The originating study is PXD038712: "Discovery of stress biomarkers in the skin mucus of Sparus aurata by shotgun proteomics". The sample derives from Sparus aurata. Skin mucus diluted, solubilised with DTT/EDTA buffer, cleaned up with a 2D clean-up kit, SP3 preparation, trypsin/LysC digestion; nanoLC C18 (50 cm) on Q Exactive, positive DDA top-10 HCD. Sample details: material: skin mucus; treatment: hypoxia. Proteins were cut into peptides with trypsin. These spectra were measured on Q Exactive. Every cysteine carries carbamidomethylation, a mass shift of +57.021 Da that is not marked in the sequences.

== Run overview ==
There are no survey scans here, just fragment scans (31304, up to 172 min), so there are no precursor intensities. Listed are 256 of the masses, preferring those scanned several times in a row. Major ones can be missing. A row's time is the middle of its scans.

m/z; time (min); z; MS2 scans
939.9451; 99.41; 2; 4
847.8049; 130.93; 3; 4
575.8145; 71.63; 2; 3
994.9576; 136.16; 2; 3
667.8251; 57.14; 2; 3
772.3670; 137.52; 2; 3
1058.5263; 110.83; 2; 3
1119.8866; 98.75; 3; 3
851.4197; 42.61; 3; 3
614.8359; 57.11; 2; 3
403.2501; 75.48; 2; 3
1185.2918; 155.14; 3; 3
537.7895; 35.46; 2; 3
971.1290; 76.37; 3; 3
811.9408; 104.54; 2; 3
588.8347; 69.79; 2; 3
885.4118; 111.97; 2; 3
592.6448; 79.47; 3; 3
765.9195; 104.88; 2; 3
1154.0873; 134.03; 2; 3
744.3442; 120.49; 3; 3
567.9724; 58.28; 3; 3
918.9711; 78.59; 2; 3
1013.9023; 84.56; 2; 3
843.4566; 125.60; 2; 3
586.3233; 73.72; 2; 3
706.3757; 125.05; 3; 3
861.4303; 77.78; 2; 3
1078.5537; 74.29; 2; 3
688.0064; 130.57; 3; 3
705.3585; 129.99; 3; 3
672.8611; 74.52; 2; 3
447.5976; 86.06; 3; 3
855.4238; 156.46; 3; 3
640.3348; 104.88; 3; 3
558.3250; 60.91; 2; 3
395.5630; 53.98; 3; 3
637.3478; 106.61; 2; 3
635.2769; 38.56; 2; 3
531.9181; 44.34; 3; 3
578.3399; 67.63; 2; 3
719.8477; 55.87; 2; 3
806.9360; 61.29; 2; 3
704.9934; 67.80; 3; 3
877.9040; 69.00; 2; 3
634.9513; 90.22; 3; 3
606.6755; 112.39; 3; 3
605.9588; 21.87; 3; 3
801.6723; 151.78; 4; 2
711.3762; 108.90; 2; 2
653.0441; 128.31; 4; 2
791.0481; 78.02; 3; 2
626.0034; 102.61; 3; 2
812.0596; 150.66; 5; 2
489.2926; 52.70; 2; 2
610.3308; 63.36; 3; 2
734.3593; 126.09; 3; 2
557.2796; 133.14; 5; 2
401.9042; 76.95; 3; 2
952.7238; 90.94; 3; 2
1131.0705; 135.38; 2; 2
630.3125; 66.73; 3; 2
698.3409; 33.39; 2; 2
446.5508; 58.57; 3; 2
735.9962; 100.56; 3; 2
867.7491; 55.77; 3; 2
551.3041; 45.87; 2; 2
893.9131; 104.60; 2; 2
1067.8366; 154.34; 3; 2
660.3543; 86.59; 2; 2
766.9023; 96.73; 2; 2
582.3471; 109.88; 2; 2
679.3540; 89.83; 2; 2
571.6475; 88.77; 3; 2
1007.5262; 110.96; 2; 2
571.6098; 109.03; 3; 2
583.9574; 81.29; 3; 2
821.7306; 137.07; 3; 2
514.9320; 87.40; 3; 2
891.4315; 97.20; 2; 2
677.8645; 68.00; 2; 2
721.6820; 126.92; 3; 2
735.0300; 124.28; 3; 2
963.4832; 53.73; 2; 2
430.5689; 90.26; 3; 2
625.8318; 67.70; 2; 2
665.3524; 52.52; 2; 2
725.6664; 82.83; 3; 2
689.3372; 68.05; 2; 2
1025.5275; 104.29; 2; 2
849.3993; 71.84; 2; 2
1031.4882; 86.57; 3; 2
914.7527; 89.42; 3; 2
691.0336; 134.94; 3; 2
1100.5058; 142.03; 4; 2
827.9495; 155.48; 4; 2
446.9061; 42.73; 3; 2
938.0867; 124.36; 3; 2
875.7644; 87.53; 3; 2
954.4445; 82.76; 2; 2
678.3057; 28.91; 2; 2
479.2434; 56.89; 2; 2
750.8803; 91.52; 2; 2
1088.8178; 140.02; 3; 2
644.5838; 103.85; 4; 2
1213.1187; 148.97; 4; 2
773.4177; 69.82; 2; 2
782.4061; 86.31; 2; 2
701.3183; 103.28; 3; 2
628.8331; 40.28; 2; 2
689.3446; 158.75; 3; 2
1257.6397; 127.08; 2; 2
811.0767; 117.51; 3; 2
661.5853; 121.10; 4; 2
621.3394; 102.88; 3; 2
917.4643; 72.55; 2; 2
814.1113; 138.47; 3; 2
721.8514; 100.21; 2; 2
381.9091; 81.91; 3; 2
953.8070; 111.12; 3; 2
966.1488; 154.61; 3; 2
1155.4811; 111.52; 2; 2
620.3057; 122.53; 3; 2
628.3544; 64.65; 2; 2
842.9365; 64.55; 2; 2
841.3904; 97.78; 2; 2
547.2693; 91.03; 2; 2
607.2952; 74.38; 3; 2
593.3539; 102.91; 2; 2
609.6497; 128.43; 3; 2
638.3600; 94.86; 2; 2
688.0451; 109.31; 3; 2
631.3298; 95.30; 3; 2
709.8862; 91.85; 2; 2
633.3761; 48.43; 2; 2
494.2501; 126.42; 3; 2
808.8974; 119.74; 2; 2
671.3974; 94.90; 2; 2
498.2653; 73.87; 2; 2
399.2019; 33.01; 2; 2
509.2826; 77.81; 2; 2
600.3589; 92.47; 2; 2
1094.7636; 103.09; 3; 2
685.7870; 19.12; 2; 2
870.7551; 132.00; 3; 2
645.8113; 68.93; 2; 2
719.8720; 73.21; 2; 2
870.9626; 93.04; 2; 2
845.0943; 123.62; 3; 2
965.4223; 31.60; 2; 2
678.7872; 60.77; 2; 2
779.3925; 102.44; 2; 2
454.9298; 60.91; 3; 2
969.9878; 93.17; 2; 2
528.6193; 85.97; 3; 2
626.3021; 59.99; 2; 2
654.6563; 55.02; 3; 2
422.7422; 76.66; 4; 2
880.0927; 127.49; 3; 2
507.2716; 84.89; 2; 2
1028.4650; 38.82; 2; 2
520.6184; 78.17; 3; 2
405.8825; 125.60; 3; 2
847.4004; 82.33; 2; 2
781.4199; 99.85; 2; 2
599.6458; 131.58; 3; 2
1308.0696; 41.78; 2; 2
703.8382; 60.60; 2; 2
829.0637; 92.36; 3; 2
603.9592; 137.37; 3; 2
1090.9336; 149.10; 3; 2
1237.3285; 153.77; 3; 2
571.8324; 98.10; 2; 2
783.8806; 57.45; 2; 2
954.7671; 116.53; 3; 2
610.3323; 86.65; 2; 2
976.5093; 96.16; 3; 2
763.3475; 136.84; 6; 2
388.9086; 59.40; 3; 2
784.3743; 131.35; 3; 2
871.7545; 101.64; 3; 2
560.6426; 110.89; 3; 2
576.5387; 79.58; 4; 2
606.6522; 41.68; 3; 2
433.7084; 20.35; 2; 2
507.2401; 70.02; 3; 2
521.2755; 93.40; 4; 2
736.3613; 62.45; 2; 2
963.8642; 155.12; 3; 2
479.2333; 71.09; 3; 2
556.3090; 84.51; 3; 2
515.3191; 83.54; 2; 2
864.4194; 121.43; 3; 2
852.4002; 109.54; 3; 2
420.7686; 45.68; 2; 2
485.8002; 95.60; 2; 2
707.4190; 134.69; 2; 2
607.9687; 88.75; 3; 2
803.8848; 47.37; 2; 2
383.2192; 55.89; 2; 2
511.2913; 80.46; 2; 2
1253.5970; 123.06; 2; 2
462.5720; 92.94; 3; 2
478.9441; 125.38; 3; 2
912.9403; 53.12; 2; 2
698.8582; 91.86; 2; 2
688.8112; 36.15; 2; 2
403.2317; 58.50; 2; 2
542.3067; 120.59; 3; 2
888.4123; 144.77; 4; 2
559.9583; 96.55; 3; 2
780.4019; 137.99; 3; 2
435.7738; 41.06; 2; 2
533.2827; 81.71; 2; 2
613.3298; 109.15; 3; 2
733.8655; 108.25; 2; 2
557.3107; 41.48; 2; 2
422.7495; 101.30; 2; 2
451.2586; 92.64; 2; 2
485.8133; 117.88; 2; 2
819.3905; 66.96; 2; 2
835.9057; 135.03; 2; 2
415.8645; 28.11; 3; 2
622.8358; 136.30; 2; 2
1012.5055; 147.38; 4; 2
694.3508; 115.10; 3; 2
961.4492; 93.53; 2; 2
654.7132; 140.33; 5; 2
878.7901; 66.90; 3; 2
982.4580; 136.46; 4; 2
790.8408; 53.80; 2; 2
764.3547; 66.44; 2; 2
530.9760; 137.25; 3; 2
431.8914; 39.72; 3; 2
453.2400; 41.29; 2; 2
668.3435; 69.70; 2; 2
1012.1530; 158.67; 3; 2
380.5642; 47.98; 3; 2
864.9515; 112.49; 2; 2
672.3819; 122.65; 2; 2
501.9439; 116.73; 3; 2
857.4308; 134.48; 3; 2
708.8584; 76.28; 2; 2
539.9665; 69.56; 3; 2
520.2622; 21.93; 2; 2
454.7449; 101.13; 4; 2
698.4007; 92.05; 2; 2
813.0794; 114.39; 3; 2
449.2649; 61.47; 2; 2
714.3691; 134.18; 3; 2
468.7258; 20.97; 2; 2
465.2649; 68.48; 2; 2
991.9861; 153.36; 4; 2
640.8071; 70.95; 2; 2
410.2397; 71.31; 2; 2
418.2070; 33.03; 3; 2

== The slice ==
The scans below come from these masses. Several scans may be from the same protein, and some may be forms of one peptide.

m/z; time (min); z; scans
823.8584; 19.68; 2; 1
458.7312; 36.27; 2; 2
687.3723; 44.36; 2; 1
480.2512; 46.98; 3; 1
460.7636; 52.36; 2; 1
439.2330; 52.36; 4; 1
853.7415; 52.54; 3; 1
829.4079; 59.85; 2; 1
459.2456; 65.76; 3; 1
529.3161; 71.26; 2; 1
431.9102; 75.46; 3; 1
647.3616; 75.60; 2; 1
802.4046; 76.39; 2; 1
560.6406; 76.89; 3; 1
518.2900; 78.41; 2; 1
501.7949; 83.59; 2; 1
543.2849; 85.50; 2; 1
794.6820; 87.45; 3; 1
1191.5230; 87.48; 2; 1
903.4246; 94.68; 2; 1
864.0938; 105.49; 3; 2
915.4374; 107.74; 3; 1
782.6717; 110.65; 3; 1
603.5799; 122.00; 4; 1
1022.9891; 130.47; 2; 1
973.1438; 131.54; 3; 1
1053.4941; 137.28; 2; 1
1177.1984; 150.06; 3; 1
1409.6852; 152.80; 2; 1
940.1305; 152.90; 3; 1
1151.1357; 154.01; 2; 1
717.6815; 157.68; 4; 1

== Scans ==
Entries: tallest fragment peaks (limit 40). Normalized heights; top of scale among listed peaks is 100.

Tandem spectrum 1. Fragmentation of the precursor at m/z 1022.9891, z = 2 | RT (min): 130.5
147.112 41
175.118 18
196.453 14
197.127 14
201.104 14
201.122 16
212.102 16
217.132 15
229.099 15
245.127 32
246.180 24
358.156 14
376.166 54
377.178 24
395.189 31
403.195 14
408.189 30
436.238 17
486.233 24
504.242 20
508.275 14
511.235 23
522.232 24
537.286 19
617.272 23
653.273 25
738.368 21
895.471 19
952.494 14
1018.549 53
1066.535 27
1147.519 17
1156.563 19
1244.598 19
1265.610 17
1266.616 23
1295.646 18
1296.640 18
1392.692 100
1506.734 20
Interpreted peaks: 147.112 = y1 +K | 246.180 = y2 +V | 508.275 = y4 +FD | 738.368 = y6 +TE | 952.494 = y8 +TL | 1295.646 = y12 | 1392.692 = y13 +P | 1506.734 = y14 +N | 229.099 = b2 +MP | 376.166 = b3 +F | 653.273 = b5 +YN | 358.156 = b3-H2O | 201.104 = a2 | 212.102 = internal-PGG | 408.189 = internal-PFY | 522.232 = internal-PFYN | 1296.640 = y12 iso1
Candidates, best first:
1. MPFYNPGGTQTLTEFDVK - firm
Source protein: Nuclear pore complex protein Nup85 (NUP85, A0A671XDD7)

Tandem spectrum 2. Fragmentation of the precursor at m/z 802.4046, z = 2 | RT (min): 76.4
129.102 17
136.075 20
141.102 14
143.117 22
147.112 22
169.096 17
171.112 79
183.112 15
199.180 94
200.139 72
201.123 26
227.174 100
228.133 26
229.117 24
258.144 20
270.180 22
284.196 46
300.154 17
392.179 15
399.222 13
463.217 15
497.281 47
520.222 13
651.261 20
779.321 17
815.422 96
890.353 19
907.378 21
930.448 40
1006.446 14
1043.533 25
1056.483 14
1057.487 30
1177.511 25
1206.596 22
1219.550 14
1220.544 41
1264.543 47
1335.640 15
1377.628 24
Interpreted peaks: 147.112 = y1 +K | 520.222 = y4 +DEE | 651.261 = y5 +M | 779.321 = y6 +Q | 907.378 = y7 +Q | 1006.446 = y8 +V | 1177.511 = y10 +GN | 1264.543 = y11 +S | 1377.628 = y12 +L | 227.174 = b2 +LL | 129.102 = y1-H2O | 258.144 = y2-H2O | 890.353 = y7-NH3 | 199.180 = a2
Candidates, best first:
1. LLLSGNVQQMDEEK - firm
Source protein: Mitochondrial nucleoid factor 1 (UQCC2, A0A2D1CMA9)

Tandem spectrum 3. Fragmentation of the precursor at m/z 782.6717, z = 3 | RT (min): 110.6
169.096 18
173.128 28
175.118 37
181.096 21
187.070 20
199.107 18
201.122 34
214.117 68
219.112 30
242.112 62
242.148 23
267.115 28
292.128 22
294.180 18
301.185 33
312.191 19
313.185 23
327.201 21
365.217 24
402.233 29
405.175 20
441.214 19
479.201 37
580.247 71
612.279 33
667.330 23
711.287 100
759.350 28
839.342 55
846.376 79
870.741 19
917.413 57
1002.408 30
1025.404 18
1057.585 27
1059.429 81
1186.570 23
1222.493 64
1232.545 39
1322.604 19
Interpreted peaks: 175.118 = y1 +R | 479.201 = y4 +SCG | 580.247 = y5 +T | 711.287 = y6 +M | 839.342 = y7 +Q | 1002.408 = y8 +Y | 1059.429 = y9 +G | 1222.493 = y10 +Y | 759.350 = y13-H2O++ | 267.115 = a2
Candidates, best first:
1. YMTACPSTLVYGYQMTSCGR - good
Source protein: VWFD domain-containing protein (A0A671WTC0)
Another precursor seems to contribute: LPTLSVSASSGGENQASFSCFAK, 3+, precursor 782.38. Ions: 312.191 = b3 | 365.217 = y3 | 612.279 = y5 | 846.376 = y7 | 917.413 = y8

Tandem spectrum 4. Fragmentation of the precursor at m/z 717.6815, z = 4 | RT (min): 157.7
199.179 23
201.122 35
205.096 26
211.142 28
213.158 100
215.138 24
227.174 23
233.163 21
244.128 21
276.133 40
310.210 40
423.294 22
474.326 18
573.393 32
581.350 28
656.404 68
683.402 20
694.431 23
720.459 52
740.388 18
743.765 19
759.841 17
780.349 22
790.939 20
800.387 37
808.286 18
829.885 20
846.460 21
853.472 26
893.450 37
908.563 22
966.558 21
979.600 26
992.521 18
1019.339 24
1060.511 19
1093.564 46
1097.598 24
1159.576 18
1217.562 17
Interpreted peaks: 581.350 = y5 | 694.431 = y6 +L | 908.563 = y8 +TL | 979.600 = y9 +A | 790.939 = y15++ | 213.158 = b2 +VL | 846.460 = y16-NH3++ | 310.210 = internal-LVP | 423.294 = internal-LVPL
Candidates, best first:
1. VLVPLVLLQALQSEGQSLATLLHLGVR - tentative
Source protein: BCL2 like 13 (bcl2l13, A0A671UDI9), if the peptide is right
Another precursor seems to contribute: EKVEGELRDICDDVLMLLDDHLIK, 4+, precursor 717.87. Ions: 740.388 = y6 | 853.472 = y7 | 966.558 = y8 | 1097.598 = y9

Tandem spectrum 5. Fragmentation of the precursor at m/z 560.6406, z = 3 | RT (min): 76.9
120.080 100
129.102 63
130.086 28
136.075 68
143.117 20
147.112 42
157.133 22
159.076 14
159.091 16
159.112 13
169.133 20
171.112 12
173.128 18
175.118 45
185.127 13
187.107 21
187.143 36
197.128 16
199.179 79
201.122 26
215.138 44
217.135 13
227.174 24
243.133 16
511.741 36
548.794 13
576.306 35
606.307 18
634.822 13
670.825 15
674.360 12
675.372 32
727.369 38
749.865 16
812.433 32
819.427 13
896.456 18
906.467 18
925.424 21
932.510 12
Interpreted peaks: 175.118 = y1 +R | 576.306 = y6 | 675.372 = y7 +V | 812.433 = y8 +H | 548.794 = y11++ +GNL | 606.307 = y12++ +D | 670.825 = y13++ +E | 727.369 = y14++ +L | 227.174 = b2 +II | 199.179 = a2
Candidates, best first:
1. IILEDGNLHVTSGVGR - firm
Source protein: Dihydropyrimidinase like 3 (dpysl3, A0A671Y1D7)

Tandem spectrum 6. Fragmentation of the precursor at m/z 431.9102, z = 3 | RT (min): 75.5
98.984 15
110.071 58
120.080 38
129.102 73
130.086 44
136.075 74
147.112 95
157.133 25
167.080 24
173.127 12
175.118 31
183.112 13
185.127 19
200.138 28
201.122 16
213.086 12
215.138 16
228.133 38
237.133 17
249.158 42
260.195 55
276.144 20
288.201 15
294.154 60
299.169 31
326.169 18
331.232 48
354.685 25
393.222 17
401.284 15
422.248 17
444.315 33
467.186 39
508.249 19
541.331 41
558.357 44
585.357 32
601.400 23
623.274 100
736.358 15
Interpreted peaks: 147.112 = y1 +K | 260.195 = y2 +L | 331.232 = y3 +A | 444.315 = y4 +L | 558.357 = y5 +N | 294.154 = b3 +GVH | 393.222 = b4 +V | 508.249 = b5 +D | 623.274 = b6 +D | 736.358 = b7 +I | 130.086 = y1-NH3 | 541.331 = y5-NH3 | 276.144 = b3-H2O | 129.102 = a2 | 157.133 = internal-LA-CO | 185.127 = internal-LA | 200.138 = internal-IN-CO | 228.133 = internal-IN | 237.133 = internal-VH | 299.169 = internal-NLA | 467.186 = internal-HVDD | 110.071 = imm(H)
Candidates, best first:
1. GVHVDDINLALK - firm
Source protein: Interferon-induced protein 44-like (LOC115574114, A0A671TXC7)

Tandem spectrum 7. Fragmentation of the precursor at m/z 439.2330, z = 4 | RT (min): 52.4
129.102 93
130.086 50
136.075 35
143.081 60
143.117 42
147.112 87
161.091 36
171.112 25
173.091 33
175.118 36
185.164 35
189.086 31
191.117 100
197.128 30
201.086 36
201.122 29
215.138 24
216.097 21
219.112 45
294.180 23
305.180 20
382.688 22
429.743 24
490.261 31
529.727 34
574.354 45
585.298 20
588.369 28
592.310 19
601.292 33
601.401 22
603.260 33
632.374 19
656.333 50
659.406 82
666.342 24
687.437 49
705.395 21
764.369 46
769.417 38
Interpreted peaks: 147.112 = y1 +K | 585.298 = y5 | 656.333 = y6 +A | 769.417 = y7 +L | 601.292 = b5 | 129.102 = y1-H2O | 130.086 = y1-NH3 | 201.122 = y2-NH3
Candidates, best first:
1. KSQEQLAAELAEHTAK - good
Source protein: Ezrin b (EZR, A0A671VIE1)

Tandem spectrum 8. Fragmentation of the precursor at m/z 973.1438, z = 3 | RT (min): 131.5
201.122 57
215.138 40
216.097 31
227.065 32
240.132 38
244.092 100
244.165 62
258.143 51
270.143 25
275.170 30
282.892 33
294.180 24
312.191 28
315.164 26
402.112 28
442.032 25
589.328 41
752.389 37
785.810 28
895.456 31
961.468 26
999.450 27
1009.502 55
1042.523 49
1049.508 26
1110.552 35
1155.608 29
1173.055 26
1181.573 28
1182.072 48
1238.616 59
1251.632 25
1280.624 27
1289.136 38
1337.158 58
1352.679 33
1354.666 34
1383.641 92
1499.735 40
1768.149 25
Interpreted peaks: 275.170 = y2 +QK | 589.328 = y5 +SQV | 752.389 = y6 +Y | 1251.632 = y11 | 1352.679 = y12 +T | 1499.735 = y13 +F | 1181.573 = y20++ | 1337.158 = y23++ +PTL | 244.092 = b2 +DQ | 1280.624 = b11 | 258.143 = y2-NH3 | 1173.055 = y20-NH3++ | 227.065 = b2-NH3 | 216.097 = a2 | 294.180 = internal-PTL-H2O | 312.191 = internal-PTL | 315.164 = internal-QSV | 1182.072 = y20++ iso1
Candidates, best first:
1. DQPTLTFQSVYHFTNSGQLYSQVQK via the M+1 peak - good
Source protein: BRISC and BRCA1-A complex member 2 (BABAM2, A0A671TR96)

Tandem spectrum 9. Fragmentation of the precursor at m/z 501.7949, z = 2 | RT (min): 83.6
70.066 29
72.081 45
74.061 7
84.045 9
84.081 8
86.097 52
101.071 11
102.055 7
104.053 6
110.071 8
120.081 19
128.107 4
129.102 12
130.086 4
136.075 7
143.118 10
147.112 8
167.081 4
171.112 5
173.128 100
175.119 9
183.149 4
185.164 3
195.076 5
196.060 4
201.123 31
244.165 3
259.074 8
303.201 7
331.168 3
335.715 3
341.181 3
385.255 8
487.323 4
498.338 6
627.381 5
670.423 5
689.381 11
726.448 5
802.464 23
Interpreted peaks: 147.112 = y1 +K | 303.201 = y3 +GV | 487.323 = y5 +AL | 244.165 = y5++ | 689.381 = y7 +SD | 802.464 = y8 +L | 201.123 = b2 +TV | 129.102 = y1-H2O | 130.086 = y1-NH3 | 74.061 = a1 | 173.128 = a2 | 143.118 = internal-LG-CO | 171.112 = internal-LG | 72.081 = imm(V) | 84.081 = imm(K-NH3) | 86.097 = imm(L/I)
Candidates, best first:
1. TVLSDALGVK - firm
Source protein: Uncharacterized LOC115595801 (LOC115595801, A0A671WA99)

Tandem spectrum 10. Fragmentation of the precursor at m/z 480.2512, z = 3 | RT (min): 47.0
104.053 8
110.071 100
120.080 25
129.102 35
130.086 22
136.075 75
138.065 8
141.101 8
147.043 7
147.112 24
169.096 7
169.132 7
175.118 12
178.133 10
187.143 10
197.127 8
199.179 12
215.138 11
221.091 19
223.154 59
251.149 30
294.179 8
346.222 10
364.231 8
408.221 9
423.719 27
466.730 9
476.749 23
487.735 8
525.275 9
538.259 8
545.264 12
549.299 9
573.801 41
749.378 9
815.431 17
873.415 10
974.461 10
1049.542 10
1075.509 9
Interpreted peaks: 147.112 = y1 +K | 294.179 = y2 +F | 408.221 = y3 +N | 873.415 = y8 | 974.461 = y9 +T | 487.735 = y9++ | 1075.509 = y10 +T | 538.259 = y10++ | 251.149 = b2 +HI | 364.231 = b3 +I | 466.730 = b9++ | 129.102 = y1-H2O | 130.086 = y1-NH3 | 346.222 = b3-H2O | 223.154 = a2 | 187.143 = internal-IT-CO | 197.127 = internal-IT-H2O | 215.138 = internal-IT | 110.071 = imm(H) | 120.080 = imm(F)
Candidates, best first:
1. HIITTGGDHVNFK - firm
Source protein: Interferon-induced protein 44-like (LOC115574114, A0A671TXC7)

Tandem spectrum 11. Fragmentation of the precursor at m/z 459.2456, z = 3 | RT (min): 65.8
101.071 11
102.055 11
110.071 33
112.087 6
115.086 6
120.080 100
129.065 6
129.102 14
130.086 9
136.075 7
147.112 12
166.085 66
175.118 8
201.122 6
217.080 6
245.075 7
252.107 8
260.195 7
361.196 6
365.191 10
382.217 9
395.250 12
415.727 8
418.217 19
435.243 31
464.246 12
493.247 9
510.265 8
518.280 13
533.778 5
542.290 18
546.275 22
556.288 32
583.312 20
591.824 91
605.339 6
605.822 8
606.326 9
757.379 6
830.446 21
Interpreted peaks: 166.085 = y1 +F | 605.339 = y5 | 830.446 = y7 +PQ | 415.727 = y7++ | 361.196 = b3 +RFG | 418.217 = b4 +G | 546.275 = b5 +Q | 464.246 = b8++ +PQR | 556.288 = b10++ +PS | 605.822 = b11++ +V | 518.280 = a5 | 382.217 = internal-PQR | 101.071 = imm(Q) | 112.087 = imm(R-NH3) | 120.080 = imm(F) | 606.326 = b11++ iso1
Candidates, best first:
1. RFGGQPQRPSVF - firm
Source protein: Ig-like domain-containing protein (A0A671USN8)

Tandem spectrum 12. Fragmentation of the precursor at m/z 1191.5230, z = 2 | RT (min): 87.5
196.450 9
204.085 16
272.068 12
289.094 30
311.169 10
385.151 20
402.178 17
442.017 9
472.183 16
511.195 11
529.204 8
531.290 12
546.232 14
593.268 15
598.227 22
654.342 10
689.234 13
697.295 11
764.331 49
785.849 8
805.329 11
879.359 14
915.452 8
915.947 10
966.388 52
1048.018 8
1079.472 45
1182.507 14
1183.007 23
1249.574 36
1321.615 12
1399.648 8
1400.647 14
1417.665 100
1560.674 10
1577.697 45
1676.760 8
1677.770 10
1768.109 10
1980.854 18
Interpreted peaks: 593.268 = y6 | 764.331 = y8 +GN | 879.359 = y9 +D | 966.388 = y10 +S | 1079.472 = y11 +L | 1249.574 = y13 +GL | 1417.665 = y15 +PA | 1577.697 = y16 +C | 1676.760 = y17 +V | 1980.854 = y20 +SGC | 289.094 = b2 +QC | 402.178 = b3 +I | 546.232 = b5 +SG | 805.329 = b7 +CV | 1399.648 = y15-H2O | 1400.647 = y15-NH3 | 1560.674 = y16-NH3 | 272.068 = b2-NH3 | 385.151 = b3-NH3 | 472.183 = b4-NH3 | 529.204 = b5-NH3 | 689.234 = b6-NH3 | 1182.507 = precursor-H2O++ | 1183.007 = precursor-NH3++ | 1677.770 = y17 iso1
Candidates, best first:
1. QCISGCVCPAGLLSDGNGGCTAK - firm
Source protein: VWFD domain-containing protein (A0A671WTC0)

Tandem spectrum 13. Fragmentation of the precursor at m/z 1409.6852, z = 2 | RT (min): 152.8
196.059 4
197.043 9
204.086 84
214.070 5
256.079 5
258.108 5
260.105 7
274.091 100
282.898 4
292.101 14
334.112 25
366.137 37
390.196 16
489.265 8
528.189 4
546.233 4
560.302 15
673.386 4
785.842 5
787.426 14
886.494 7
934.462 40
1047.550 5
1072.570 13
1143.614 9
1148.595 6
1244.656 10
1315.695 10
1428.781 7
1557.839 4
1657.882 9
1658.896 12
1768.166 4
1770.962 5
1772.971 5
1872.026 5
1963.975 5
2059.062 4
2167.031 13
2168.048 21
Interpreted peaks: 390.196 = y4 | 489.265 = y5 +V | 560.302 = y6 +A | 673.386 = y7 +I | 787.426 = y8 +N | 886.494 = y9 +V | 1072.570 = y10 +W | 1143.614 = y11 +A | 1244.656 = y12 +T | 1315.695 = y13 +A | 1428.781 = y14 +L | 1657.882 = y16 +TQ | 1770.962 = y17 +L | 1872.026 = y18 +T | 260.105 = b2 +MQ | 1658.896 = y16 iso1
Candidates, best first:
1. MQEQDEDATLTQLATAWVNIAVGGEK - firm
Source protein: Coatomer subunit epsilon (COPE, A0A671YRG1)

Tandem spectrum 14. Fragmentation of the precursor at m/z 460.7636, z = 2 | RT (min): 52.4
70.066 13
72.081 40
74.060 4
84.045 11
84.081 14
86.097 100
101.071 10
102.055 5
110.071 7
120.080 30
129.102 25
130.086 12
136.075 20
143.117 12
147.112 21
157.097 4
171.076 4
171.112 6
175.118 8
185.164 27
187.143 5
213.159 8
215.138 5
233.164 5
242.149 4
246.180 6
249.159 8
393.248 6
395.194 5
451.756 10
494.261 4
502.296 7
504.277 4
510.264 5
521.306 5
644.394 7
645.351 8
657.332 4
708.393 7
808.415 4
Interpreted peaks: 147.112 = y1 +K | 246.180 = y2 +V | 393.248 = y3 +F | 521.306 = y4 +Q | 129.102 = y1-H2O | 130.086 = y1-NH3 | 504.277 = y4-NH3 | 510.264 = b5-H2O | 657.332 = b6-H2O | 101.071 = a1 | 451.756 = precursor-H2O++ | 242.149 = internal-LQ | 72.081 = imm(V) | 84.045 = imm(Q-NH3) | 84.081 = imm(K-NH3) | 86.097 = imm(L/I) | 120.080 = imm(F)
Candidates, best first:
1. QSALQFVK - firm
Source protein: Interferon-induced protein 44-like (LOC115574114, A0A671TXC7)

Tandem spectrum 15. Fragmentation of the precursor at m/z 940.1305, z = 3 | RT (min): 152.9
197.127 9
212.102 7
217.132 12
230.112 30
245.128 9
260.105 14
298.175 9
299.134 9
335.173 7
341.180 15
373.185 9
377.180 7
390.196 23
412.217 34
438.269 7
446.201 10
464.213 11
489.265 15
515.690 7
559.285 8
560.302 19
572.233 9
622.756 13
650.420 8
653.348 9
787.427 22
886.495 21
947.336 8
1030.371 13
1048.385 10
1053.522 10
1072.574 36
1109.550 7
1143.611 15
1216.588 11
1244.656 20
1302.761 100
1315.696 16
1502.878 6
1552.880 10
Same neutral mass as scan 13, in a different charge state and at about the same time. Shared peaks include that scan's y5, y6, y8, y9, y10, y11, y12 and y13.
Interpreted peaks: 390.196 = y4 | 489.265 = y5 +V | 560.302 = y6 +A | 787.427 = y8 +NI | 886.495 = y9 +V | 1072.574 = y10 +W | 1143.611 = y11 +A | 1244.656 = y12 +T | 1315.696 = y13 +A | 260.105 = b2 +MQ | 947.336 = b8 | 1048.385 = b9 +T | 1030.371 = b9-H2O
Candidates, best first:
1. MQEQDEDATLTQLATAWVNIAVGGEK - good
Source protein: Coatomer subunit epsilon (COPE, A0A671YRG1)

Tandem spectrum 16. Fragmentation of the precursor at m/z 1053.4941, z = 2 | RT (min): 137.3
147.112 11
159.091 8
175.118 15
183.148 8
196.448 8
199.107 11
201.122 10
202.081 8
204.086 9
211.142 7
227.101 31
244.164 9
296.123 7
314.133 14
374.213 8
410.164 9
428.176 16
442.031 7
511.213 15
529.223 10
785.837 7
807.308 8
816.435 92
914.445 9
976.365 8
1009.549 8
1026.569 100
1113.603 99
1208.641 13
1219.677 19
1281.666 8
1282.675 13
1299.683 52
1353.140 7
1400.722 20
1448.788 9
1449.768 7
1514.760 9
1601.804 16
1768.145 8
Interpreted peaks: 175.118 = y1 +R | 374.213 = y3 +QA | 816.435 = y7 | 1026.569 = y9 +PI | 1113.603 = y10 +S | 1299.683 = y11 +W | 1400.722 = y12 +T | 1514.760 = y13 +N | 1601.804 = y14 +S | 914.445 = y16++ +PE | 807.308 = b7 | 1009.549 = y9-NH3 | 1281.666 = y11-H2O | 976.365 = b8-NH3 | 183.148 = internal-PI-CO | 199.107 = internal-PT | 202.081 = internal-SN | 211.142 = internal-PI | 227.101 = internal-PE | 296.123 = internal-PES-H2O | 314.133 = internal-PES | 428.176 = internal-PESN | 529.223 = internal-PESNT | 159.091 = imm(W)
Candidates, best first:
1. YDPESNTWSPIPTMLQAR - good
Source protein: Gigaxonin (GAN, A0A671XRK4)

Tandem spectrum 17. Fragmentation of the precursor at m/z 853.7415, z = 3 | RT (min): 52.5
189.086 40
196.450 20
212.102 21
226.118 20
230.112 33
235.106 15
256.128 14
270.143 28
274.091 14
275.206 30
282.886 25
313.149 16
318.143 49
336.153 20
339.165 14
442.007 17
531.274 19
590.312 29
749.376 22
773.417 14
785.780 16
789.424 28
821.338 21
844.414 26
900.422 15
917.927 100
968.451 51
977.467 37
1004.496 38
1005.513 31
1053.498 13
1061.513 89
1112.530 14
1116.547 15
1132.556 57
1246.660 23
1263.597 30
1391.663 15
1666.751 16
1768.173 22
Interpreted peaks: none
Candidates, best first: no confident match
Seems to contain ions of: TSFTSVTPASSTQMAGPSASGSGADKK, 3+, precursor 853.40. Ions: 189.086 = b2 | 275.206 = y2 | 336.153 = b3 | 749.376 = y8 | 1004.496 = y11 | 1132.556 = y13 | 1263.597 = y14 | 1391.663 = y15

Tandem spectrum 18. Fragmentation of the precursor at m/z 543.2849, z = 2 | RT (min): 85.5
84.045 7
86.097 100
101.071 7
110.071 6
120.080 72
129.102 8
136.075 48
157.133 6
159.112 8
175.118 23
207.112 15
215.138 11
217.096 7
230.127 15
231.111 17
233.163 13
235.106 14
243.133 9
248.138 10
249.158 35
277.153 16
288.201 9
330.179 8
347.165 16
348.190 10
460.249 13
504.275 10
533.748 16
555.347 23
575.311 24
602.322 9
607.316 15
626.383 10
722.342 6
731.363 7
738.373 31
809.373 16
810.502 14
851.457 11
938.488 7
Interpreted peaks: 738.373 = y8 | 277.153 = b2 +IY | 348.190 = b3 +A | 575.311 = b6 +IGG | 129.102 = y1-H2O | 330.179 = b3-H2O | 249.158 = a2 | 86.097 = imm(L/I) | 136.075 = imm(Y)
Candidates, best first:
1. IYAIGGGSYGK - good
Source protein: Gigaxonin (GAN, A0A671XRK4)
Another precursor seems to contribute: QFSDFLGDR, 2+, precursor 542.76. Ions: 175.118 = y1 | 347.165 = y3 | 460.249 = y4 | 607.316 = y5 | 722.342 = y6 | 809.373 = y7

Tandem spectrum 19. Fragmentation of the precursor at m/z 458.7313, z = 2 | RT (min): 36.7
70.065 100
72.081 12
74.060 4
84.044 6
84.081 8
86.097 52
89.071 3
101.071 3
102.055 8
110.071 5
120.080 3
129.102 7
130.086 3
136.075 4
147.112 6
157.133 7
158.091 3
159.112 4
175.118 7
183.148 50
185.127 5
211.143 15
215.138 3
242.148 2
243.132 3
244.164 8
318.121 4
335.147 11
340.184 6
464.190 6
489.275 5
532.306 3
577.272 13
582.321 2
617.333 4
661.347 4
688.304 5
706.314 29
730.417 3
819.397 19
Interpreted peaks: 175.118 = y1 +R | 335.147 = y2 +C | 464.190 = y3 +E | 577.272 = y4 +I | 706.314 = y5 +E | 819.397 = y6 +L | 211.143 = b2 +PL | 340.184 = b3 +E | 158.091 = y1-NH3 | 318.121 = y2-NH3 | 688.304 = y5-H2O | 183.148 = a2 | 215.138 = internal-LE-CO | 243.132 = internal-LE | 70.065 = imm(P) | 84.044 = imm(E-H2O) | 86.097 = imm(L/I) | 102.055 = imm(E)
Candidates, best first:
1. PLEIECR - firm
Source protein: VWFD domain-containing protein (A0A671WTC0)

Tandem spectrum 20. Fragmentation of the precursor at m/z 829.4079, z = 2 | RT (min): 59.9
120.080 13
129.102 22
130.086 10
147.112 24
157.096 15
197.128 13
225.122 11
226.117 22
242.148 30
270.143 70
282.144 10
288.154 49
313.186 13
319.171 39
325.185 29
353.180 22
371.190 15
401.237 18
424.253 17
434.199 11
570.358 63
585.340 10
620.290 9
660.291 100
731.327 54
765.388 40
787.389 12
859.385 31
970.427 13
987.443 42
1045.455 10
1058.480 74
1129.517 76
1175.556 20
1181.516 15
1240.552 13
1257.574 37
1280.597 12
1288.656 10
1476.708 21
Interpreted peaks: 319.171 = y3 +SGR | 434.199 = y4 +D | 660.291 = y6 +PE | 731.327 = y7 +A | 859.385 = y8 +Q | 987.443 = y9 +Q | 1058.480 = y10 +A | 1129.517 = y11 +A | 1257.574 = y12 +Q | 288.154 = b3 +SSI | 401.237 = b4 +L | 1240.552 = y12-NH3 | 620.290 = y12-H2O++ | 270.143 = b3-H2O | 242.148 = internal-LQ | 313.186 = internal-LQA
Candidates, best first:
1. SSILQAAQQAPEDSGR - firm
Source protein: PDZ and LIM domain protein 7 (PDLIM7, A0A671UTD6)

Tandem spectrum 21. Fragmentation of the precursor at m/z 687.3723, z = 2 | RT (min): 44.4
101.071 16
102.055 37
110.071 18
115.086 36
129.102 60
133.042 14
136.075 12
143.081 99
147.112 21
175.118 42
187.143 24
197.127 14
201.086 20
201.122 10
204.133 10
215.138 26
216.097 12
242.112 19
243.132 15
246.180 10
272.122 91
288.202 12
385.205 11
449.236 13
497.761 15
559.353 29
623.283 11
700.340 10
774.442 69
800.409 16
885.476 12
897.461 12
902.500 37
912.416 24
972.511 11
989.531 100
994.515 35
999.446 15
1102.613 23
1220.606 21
Interpreted peaks: 175.118 = y1 +R | 288.202 = y2 +I | 559.353 = y5 +GTI | 774.442 = y7 +SQ | 902.500 = y8 +Q | 989.531 = y9 +S | 1102.613 = y10 +L | 143.081 = b2 +AA | 272.122 = b3 +E | 385.205 = b4 +L | 885.476 = y8-NH3 | 972.511 = y9-NH3 | 115.086 = a2 | 187.143 = internal-TI-CO | 197.127 = internal-TI-H2O | 201.086 = internal-AE | 201.122 = internal-LS | 215.138 = internal-TI | 216.097 = internal-SQ | 243.132 = internal-EL | 101.071 = imm(Q) | 102.055 = imm(E)
Candidates, best first:
1. AAELSQSQGTIIR - firm
Source protein: Uncharacterized LOC115595801 (LOC115595801, A0A671WA99)

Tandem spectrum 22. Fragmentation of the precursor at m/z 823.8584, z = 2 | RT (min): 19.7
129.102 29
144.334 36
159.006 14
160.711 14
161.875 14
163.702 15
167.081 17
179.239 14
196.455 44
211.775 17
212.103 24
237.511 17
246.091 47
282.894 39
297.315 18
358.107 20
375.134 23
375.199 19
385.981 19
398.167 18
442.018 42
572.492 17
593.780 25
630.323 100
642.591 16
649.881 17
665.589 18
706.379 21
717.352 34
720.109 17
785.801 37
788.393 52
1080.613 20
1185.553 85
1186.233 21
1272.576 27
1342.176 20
Interpreted peaks: 375.199 = y3 +NNK | 630.323 = y6 +PSA | 717.352 = y7 +S | 788.393 = y8 +A | 1185.553 = y12 | 1272.576 = y13 +S | 246.091 = b2 +MN | 375.134 = b3 +E | 129.102 = y1-H2O | 358.107 = b3-NH3 | 398.167 = internal-PNGE
Candidates, best first:
1. MNESPNGEASPSANNK - good
Source protein: small monomeric GTPase (LOC115580274, A0A671U4D7)

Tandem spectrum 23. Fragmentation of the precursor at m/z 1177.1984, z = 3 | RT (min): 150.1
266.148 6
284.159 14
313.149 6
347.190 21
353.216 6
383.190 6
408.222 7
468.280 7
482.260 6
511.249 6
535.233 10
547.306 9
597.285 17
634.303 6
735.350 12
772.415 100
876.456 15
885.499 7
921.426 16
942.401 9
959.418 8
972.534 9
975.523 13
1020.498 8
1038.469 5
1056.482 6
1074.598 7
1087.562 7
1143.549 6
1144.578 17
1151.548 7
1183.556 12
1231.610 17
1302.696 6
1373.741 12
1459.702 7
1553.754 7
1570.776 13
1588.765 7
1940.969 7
Interpreted peaks: none
Candidates, best first: no peptide assigned

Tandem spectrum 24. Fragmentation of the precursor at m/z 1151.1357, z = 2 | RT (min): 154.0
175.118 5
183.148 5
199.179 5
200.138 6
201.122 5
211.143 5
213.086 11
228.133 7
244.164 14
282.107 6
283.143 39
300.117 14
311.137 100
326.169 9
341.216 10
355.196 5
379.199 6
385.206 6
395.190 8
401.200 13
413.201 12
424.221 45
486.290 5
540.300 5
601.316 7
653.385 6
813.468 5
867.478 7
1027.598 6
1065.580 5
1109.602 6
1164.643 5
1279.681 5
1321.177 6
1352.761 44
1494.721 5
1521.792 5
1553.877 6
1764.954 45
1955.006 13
Interpreted peaks: 244.164 = y2 +PK | 486.290 = y4 +IE | 601.316 = y5 +D | 813.468 = y7 +LV | 1027.598 = y9 +TL | 1352.761 = y12 +PLD | 1764.954 = y16 | 311.137 = b2 +YF | 424.221 = b3 +I | 355.196 = y3-H2O | 283.143 = a2 | 183.148 = internal-LP-CO | 201.122 = internal-SL | 211.143 = internal-LP | 213.086 = internal-PD | 282.107 = internal-PDS-H2O | 300.117 = internal-PDS | 326.169 = internal-LPD | 413.201 = internal-LPDS | 540.300 = internal-PLDTL | 653.385 = internal-PLDTLL
Candidates, best first:
1. YFILPDSLPLDTLLVDIEPK - good
Source protein: Small nuclear ribonucleoprotein Sm D1 (SNRPD1, A0A671UFD8)

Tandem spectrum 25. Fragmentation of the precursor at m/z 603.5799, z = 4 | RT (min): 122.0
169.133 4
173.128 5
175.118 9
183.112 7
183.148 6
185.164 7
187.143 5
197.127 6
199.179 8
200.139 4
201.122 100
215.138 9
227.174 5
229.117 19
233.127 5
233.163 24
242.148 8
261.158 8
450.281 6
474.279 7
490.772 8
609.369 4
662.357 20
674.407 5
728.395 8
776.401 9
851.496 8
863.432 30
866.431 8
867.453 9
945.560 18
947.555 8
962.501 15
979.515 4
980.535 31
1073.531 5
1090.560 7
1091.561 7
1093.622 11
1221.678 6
Interpreted peaks: 450.281 = y3 +RFK | 662.357 = y5 +PD | 776.401 = y6 +N | 863.432 = y7 +S | 962.501 = y8 +V | 1090.560 = y9 +Q | 728.395 = y18+++ | 229.117 = b2 +DI | 1073.531 = y9-NH3 | 201.122 = a2 | 199.179 = internal-IL-CO | 227.174 = internal-IL | 242.148 = internal-IQ | 1091.561 = y9 iso1
Candidates, best first:
1. DILLRPELEEIQVSNPDRFK - good
Source protein: NADH-cytochrome b5 reductase (CYB5R3, A0A671XFI9)

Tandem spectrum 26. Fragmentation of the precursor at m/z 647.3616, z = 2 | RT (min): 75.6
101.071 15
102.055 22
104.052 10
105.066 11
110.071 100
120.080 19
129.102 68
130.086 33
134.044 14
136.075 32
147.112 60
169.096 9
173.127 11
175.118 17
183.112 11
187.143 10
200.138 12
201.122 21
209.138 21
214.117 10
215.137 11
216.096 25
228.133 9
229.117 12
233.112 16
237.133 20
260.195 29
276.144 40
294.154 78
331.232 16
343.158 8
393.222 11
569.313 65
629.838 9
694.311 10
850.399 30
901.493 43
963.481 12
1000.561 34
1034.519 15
Same neutral mass as scan 6, in a different charge state and at about the same time. The peaks in common include that scan's b3, b4, y1, y2 and y3.
Interpreted peaks: 147.112 = y1 +K | 260.195 = y2 +L | 331.232 = y3 +A | 901.493 = y8 | 1000.561 = y9 +V | 569.313 = y10++ +H | 294.154 = b3 +GVH | 393.222 = b4 +V | 850.399 = b8 | 963.481 = b9 +L | 1034.519 = b10 +A | 130.086 = y1-NH3 | 276.144 = b3-H2O | 129.102 = a2 | 200.138 = internal-IN-CO | 201.122 = internal-DI-CO | 209.138 = internal-VH-CO | 228.133 = internal-IN | 229.117 = internal-DI | 237.133 = internal-VH | 343.158 = internal-DIN | 110.071 = imm(H)
Candidates, best first:
1. GVHVDDINLALK - firm
Source protein: Interferon-induced protein 44-like (LOC115574114, A0A671TXC7)

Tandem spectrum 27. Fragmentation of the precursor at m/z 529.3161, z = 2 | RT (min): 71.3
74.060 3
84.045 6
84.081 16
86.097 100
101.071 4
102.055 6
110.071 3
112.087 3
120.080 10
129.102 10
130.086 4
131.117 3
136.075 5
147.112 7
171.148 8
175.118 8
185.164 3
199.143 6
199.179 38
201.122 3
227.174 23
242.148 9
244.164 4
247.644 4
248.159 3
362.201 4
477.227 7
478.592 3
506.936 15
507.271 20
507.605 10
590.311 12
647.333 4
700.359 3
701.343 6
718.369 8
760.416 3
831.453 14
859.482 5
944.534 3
Interpreted peaks: 147.112 = y1 +K | 248.159 = y2 +T | 362.201 = y3 +N | 477.227 = y4 +D | 590.311 = y5 +I | 718.369 = y6 +Q | 831.453 = y7 +L | 944.534 = y8 +L | 227.174 = b2 +LL | 129.102 = y1-H2O | 130.086 = y1-NH3 | 700.359 = y6-H2O | 701.343 = y6-NH3 | 199.179 = a2 | 242.148 = internal-LQ | 74.060 = imm(T) | 84.045 = imm(Q-NH3) | 84.081 = imm(K-NH3) | 86.097 = imm(L/I) | 101.071 = imm(Q)
Candidates, best first:
1. LLLQIDNTK - firm
Source protein: Keratin, type I cytoskeletal 18-like (LOC115577206, A0A671WW90) (or a close relative)

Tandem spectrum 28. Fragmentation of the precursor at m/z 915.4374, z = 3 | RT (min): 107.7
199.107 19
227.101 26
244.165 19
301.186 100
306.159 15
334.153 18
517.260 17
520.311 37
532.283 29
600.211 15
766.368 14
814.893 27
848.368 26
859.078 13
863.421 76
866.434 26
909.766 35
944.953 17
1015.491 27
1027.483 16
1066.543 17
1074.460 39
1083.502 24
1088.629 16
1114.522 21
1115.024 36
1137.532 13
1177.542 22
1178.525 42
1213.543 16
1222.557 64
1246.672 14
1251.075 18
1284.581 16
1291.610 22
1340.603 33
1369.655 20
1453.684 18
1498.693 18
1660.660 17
Interpreted peaks: 244.165 = y2 +PK | 301.186 = y3 +G | 517.260 = y5 +TD | 1177.542 = y10 | 1340.603 = y11 +Y | 1453.684 = y12 +I | 532.283 = b4 | 1178.525 = b10 | 1291.610 = b11 +L | 1114.522 = b18++ | 1222.557 = b20++ +TD | 1251.075 = b21++ +G | 1213.543 = b20-H2O++ | 909.766 = precursor-NH3+++ | 1115.024 = b18++ iso1
Candidates, best first:
1. LRDFMNESGQLIYYERPDTDGPK - good
Source protein: Uncharacterized LOC115595801 (LOC115595801, A0A671WA99)

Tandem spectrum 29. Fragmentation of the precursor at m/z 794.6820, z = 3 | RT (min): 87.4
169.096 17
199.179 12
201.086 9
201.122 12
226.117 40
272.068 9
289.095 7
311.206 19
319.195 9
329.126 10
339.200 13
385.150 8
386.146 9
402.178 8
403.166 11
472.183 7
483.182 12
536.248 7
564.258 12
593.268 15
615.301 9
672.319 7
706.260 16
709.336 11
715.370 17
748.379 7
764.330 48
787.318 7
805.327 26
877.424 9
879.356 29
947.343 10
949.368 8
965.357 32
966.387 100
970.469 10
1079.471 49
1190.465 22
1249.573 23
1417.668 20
The same neutral mass as scan 12, at another charge and at about the same time. Shared peaks include scan 12's b7, y6, y8, y9, y10, y11, y13 and y15.
Interpreted peaks: 319.195 = y3 +TAK | 536.248 = y5 +GC | 593.268 = y6 +G | 764.330 = y8 +GN | 879.356 = y9 +D | 966.387 = y10 +S | 1079.471 = y11 +L | 1249.573 = y13 +GL | 1417.668 = y15 +PA | 709.336 = y15++ | 289.095 = b2 +QC | 402.178 = b3 +I | 706.260 = b6 +SGC | 805.327 = b7 +V | 965.357 = b8 +C | 1190.465 = b11 +PAG | 201.122 = y2-NH3 | 949.368 = y10-NH3 | 272.068 = b2-NH3 | 385.150 = b3-NH3 | 472.183 = b4-NH3 | 787.318 = b7-H2O | 947.343 = b8-H2O | 169.096 = internal-PA | 226.117 = internal-PAG | 329.126 = internal-CPA | 339.200 = internal-PAGL | 386.146 = internal-CPAG
Candidates, best first:
1. QCISGCVCPAGLLSDGNGGCTAK - firm
Source protein: VWFD domain-containing protein (A0A671WTC0)

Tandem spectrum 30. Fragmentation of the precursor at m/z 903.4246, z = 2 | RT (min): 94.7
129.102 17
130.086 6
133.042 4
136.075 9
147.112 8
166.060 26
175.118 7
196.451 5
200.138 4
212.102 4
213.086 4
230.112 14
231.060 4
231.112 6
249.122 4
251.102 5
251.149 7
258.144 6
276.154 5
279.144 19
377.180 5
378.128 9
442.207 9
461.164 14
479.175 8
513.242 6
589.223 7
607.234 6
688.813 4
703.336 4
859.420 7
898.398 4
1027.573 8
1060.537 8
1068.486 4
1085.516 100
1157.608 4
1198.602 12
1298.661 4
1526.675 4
Interpreted peaks: 175.118 = y1 +R | 703.336 = y6 | 859.420 = y8 +GV | 1085.516 = y10 +PE | 1198.602 = y11 +I | 231.060 = b2 +DD | 378.128 = b3 +F | 479.175 = b4 +T | 607.234 = b5 +Q | 1068.486 = y10-NH3 | 461.164 = b4-H2O | 589.223 = b5-H2O | 212.102 = internal-TQ-H2O | 230.112 = internal-TQ | 231.112 = internal-FT-H2O | 249.122 = internal-FT | 377.180 = internal-FTQ
Candidates, best first:
1. DDFTQIPEGVNGVEER via the M+1 peak - firm
Source protein: Dihydropyrimidinase like 3 (dpysl3, A0A671Y1D7)

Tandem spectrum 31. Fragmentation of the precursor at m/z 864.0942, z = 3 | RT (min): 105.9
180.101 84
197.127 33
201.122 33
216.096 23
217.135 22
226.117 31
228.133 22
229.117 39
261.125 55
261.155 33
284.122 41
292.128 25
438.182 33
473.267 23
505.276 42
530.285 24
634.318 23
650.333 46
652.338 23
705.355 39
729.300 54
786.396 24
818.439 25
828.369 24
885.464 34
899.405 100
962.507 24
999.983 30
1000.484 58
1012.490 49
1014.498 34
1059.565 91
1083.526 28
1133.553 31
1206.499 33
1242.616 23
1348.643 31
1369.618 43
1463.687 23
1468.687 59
Interpreted peaks: 261.155 = y2 +NK | 505.276 = y4 +ML | 634.318 = y5 +E | 705.355 = y6 +A | 818.439 = y7 +L | 1133.553 = y10 +NSN | 1348.643 = y12 +SQ | 786.396 = b7 | 885.464 = b8 +V | 1014.498 = b9 +E | 1242.616 = b11 +ID | 1000.484 = y18-H2O++
Candidates, best first:
1. IKDSEVNVEIDSQNSNLAEMLNK - firm
Source protein: Keratin, type I cytoskeletal 18-like (LOC115577206, A0A671WW90) (or a close relative)

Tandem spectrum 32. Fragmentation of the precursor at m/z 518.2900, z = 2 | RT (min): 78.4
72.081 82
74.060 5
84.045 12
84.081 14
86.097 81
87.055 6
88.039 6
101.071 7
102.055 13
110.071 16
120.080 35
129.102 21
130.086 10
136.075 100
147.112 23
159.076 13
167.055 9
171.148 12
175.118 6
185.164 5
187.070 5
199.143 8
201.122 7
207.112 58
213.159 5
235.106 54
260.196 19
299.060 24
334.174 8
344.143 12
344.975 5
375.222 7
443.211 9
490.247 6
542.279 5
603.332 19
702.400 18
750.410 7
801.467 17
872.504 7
Interpreted peaks: 147.112 = y1 +K | 260.196 = y2 +I | 375.222 = y3 +D | 490.247 = y4 +D | 603.332 = y5 +L | 702.400 = y6 +V | 801.467 = y7 +V | 872.504 = y8 +A | 235.106 = b2 +YA | 334.174 = b3 +V | 129.102 = y1-H2O | 130.086 = y1-NH3 | 207.112 = a2 | 171.148 = internal-VV-CO | 185.164 = internal-VL-CO | 199.143 = internal-VV | 213.159 = internal-VL | 344.143 = internal-LDD | 443.211 = internal-VLDD | 72.081 = imm(V) | 84.081 = imm(K-NH3) | 86.097 = imm(L/I) | 88.039 = imm(D) | 136.075 = imm(Y)
Candidates, best first:
1. YAVVLDDIK - firm
Source protein: Coatomer subunit epsilon (COPE, A0A671YRG1)

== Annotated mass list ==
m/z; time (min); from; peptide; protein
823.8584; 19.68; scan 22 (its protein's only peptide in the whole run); MNESPNGEASPSANNK; small monomeric GTPase (A0A671U4D7) (rests on one peptide)
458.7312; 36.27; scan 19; PLEIECR; VWFD domain-containing protein (A0A671WTC0)
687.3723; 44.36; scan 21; AAELSQSQGTIIR; Uncharacterized LOC115595801 (A0A671WA99)
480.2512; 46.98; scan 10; HIITTGGDHVNFK; Interferon-induced protein 44-like (A0A671TXC7)
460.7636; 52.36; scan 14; QSALQFVK; Interferon-induced protein 44-like (A0A671TXC7)
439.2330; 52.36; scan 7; KSQEQLAAELAEHTAK; EZR
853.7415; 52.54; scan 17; no label; -
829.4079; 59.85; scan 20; SSILQAAQQAPEDSGR; PDLIM7
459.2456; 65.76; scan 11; RFGGQPQRPSVF; Ig-like domain-containing protein (A0A671USN8)
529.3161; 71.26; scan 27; LLLQIDNTK; Keratin, type I cytoskeletal 18-like (A0A671WW90) (or a close relative)
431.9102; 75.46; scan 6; GVHVDDINLALK; Interferon-induced protein 44-like (A0A671TXC7)
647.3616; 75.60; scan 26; GVHVDDINLALK; Interferon-induced protein 44-like (A0A671TXC7)
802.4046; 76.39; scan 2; LLLSGNVQQMDEEK; UQCC2
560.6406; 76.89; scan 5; IILEDGNLHVTSGVGR; dpysl3
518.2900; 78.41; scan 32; YAVVLDDIK; COPE
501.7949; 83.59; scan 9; TVLSDALGVK; Uncharacterized LOC115595801 (A0A671WA99)
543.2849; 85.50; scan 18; IYAIGGGSYGK; GAN
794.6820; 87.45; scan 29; QCISGCVCPAGLLSDGNGGCTAK; VWFD domain-containing protein (A0A671WTC0)
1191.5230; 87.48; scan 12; QCISGCVCPAGLLSDGNGGCTAK; VWFD domain-containing protein (A0A671WTC0)
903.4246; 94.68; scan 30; DDFTQIPEGVNGVEER via the M+1 peak; dpysl3
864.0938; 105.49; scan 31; IKDSEVNVEIDSQNSNLAEMLNK; Keratin, type I cytoskeletal 18-like (A0A671WW90) (or a close relative)
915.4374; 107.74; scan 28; LRDFMNESGQLIYYERPDTDGPK; Uncharacterized LOC115595801 (A0A671WA99)
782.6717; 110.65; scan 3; YMTACPSTLVYGYQMTSCGR; VWFD domain-containing protein (A0A671WTC0)
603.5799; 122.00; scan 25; DILLRPELEEIQVSNPDRFK; CYB5R3
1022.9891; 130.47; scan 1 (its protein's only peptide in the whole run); MPFYNPGGTQTLTEFDVK; NUP85 (rests on one peptide)
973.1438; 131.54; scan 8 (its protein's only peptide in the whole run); DQPTLTFQSVYHFTNSGQLYSQVQK via the M+1 peak; BABAM2 (rests on one peptide)
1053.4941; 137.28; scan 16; YDPESNTWSPIPTMLQAR; GAN
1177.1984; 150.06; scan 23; no label; -
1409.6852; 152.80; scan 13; MQEQDEDATLTQLATAWVNIAVGGEK; COPE
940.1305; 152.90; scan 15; MQEQDEDATLTQLATAWVNIAVGGEK; COPE
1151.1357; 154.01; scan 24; YFILPDSLPLDTLLVDIEPK; SNRPD1
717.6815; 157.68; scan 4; VLVPLVLLQALQSEGQSLATLLHLGVR (uncertain); bcl2l13, if the peptide is right

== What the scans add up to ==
- Scans 3, 12, 19 and 29: 3 peptides of VWFD domain-containing protein (A0A671WTC0). These scans cover residues 622-641, 759-781 and 1268-1274 of its 1322 residues.
- Scans 5 and 30: 2 peptides of Dihydropyrimidinase like 3 (dpysl3, A0A671Y1D7). These scans cover residues 448-463 and 554-569 of its 677 residues.
- Scans 6, 10, 14 and 26: 3 peptides of Interferon-induced protein 44-like (LOC115574114, A0A671TXC7). These scans cover residues 10-17, 102-113 and 253-265 of its 276 residues.
- Scans 9, 21 and 28: 3 peptides of Uncharacterized LOC115595801 (LOC115595801, A0A671WA99). These scans cover residues 85-97, 112-134 and 151-160 of its 238 residues.
- Scans 13, 15 and 32: 2 peptides of Coatomer subunit epsilon (COPE, A0A671YRG1). These scans cover residues 58-66 and 164-189 of its 302 residues.
- Scans 16 and 18: 2 peptides of Gigaxonin (GAN, A0A671XRK4). These scans cover residues 353-370 and 429-439 of its 602 residues.
- Scans 27 and 31: 2 peptides of Keratin, type I cytoskeletal 18-like (LOC115577206, A0A671WW90). These scans cover residues 194-202 and 272-294 of its 554 residues.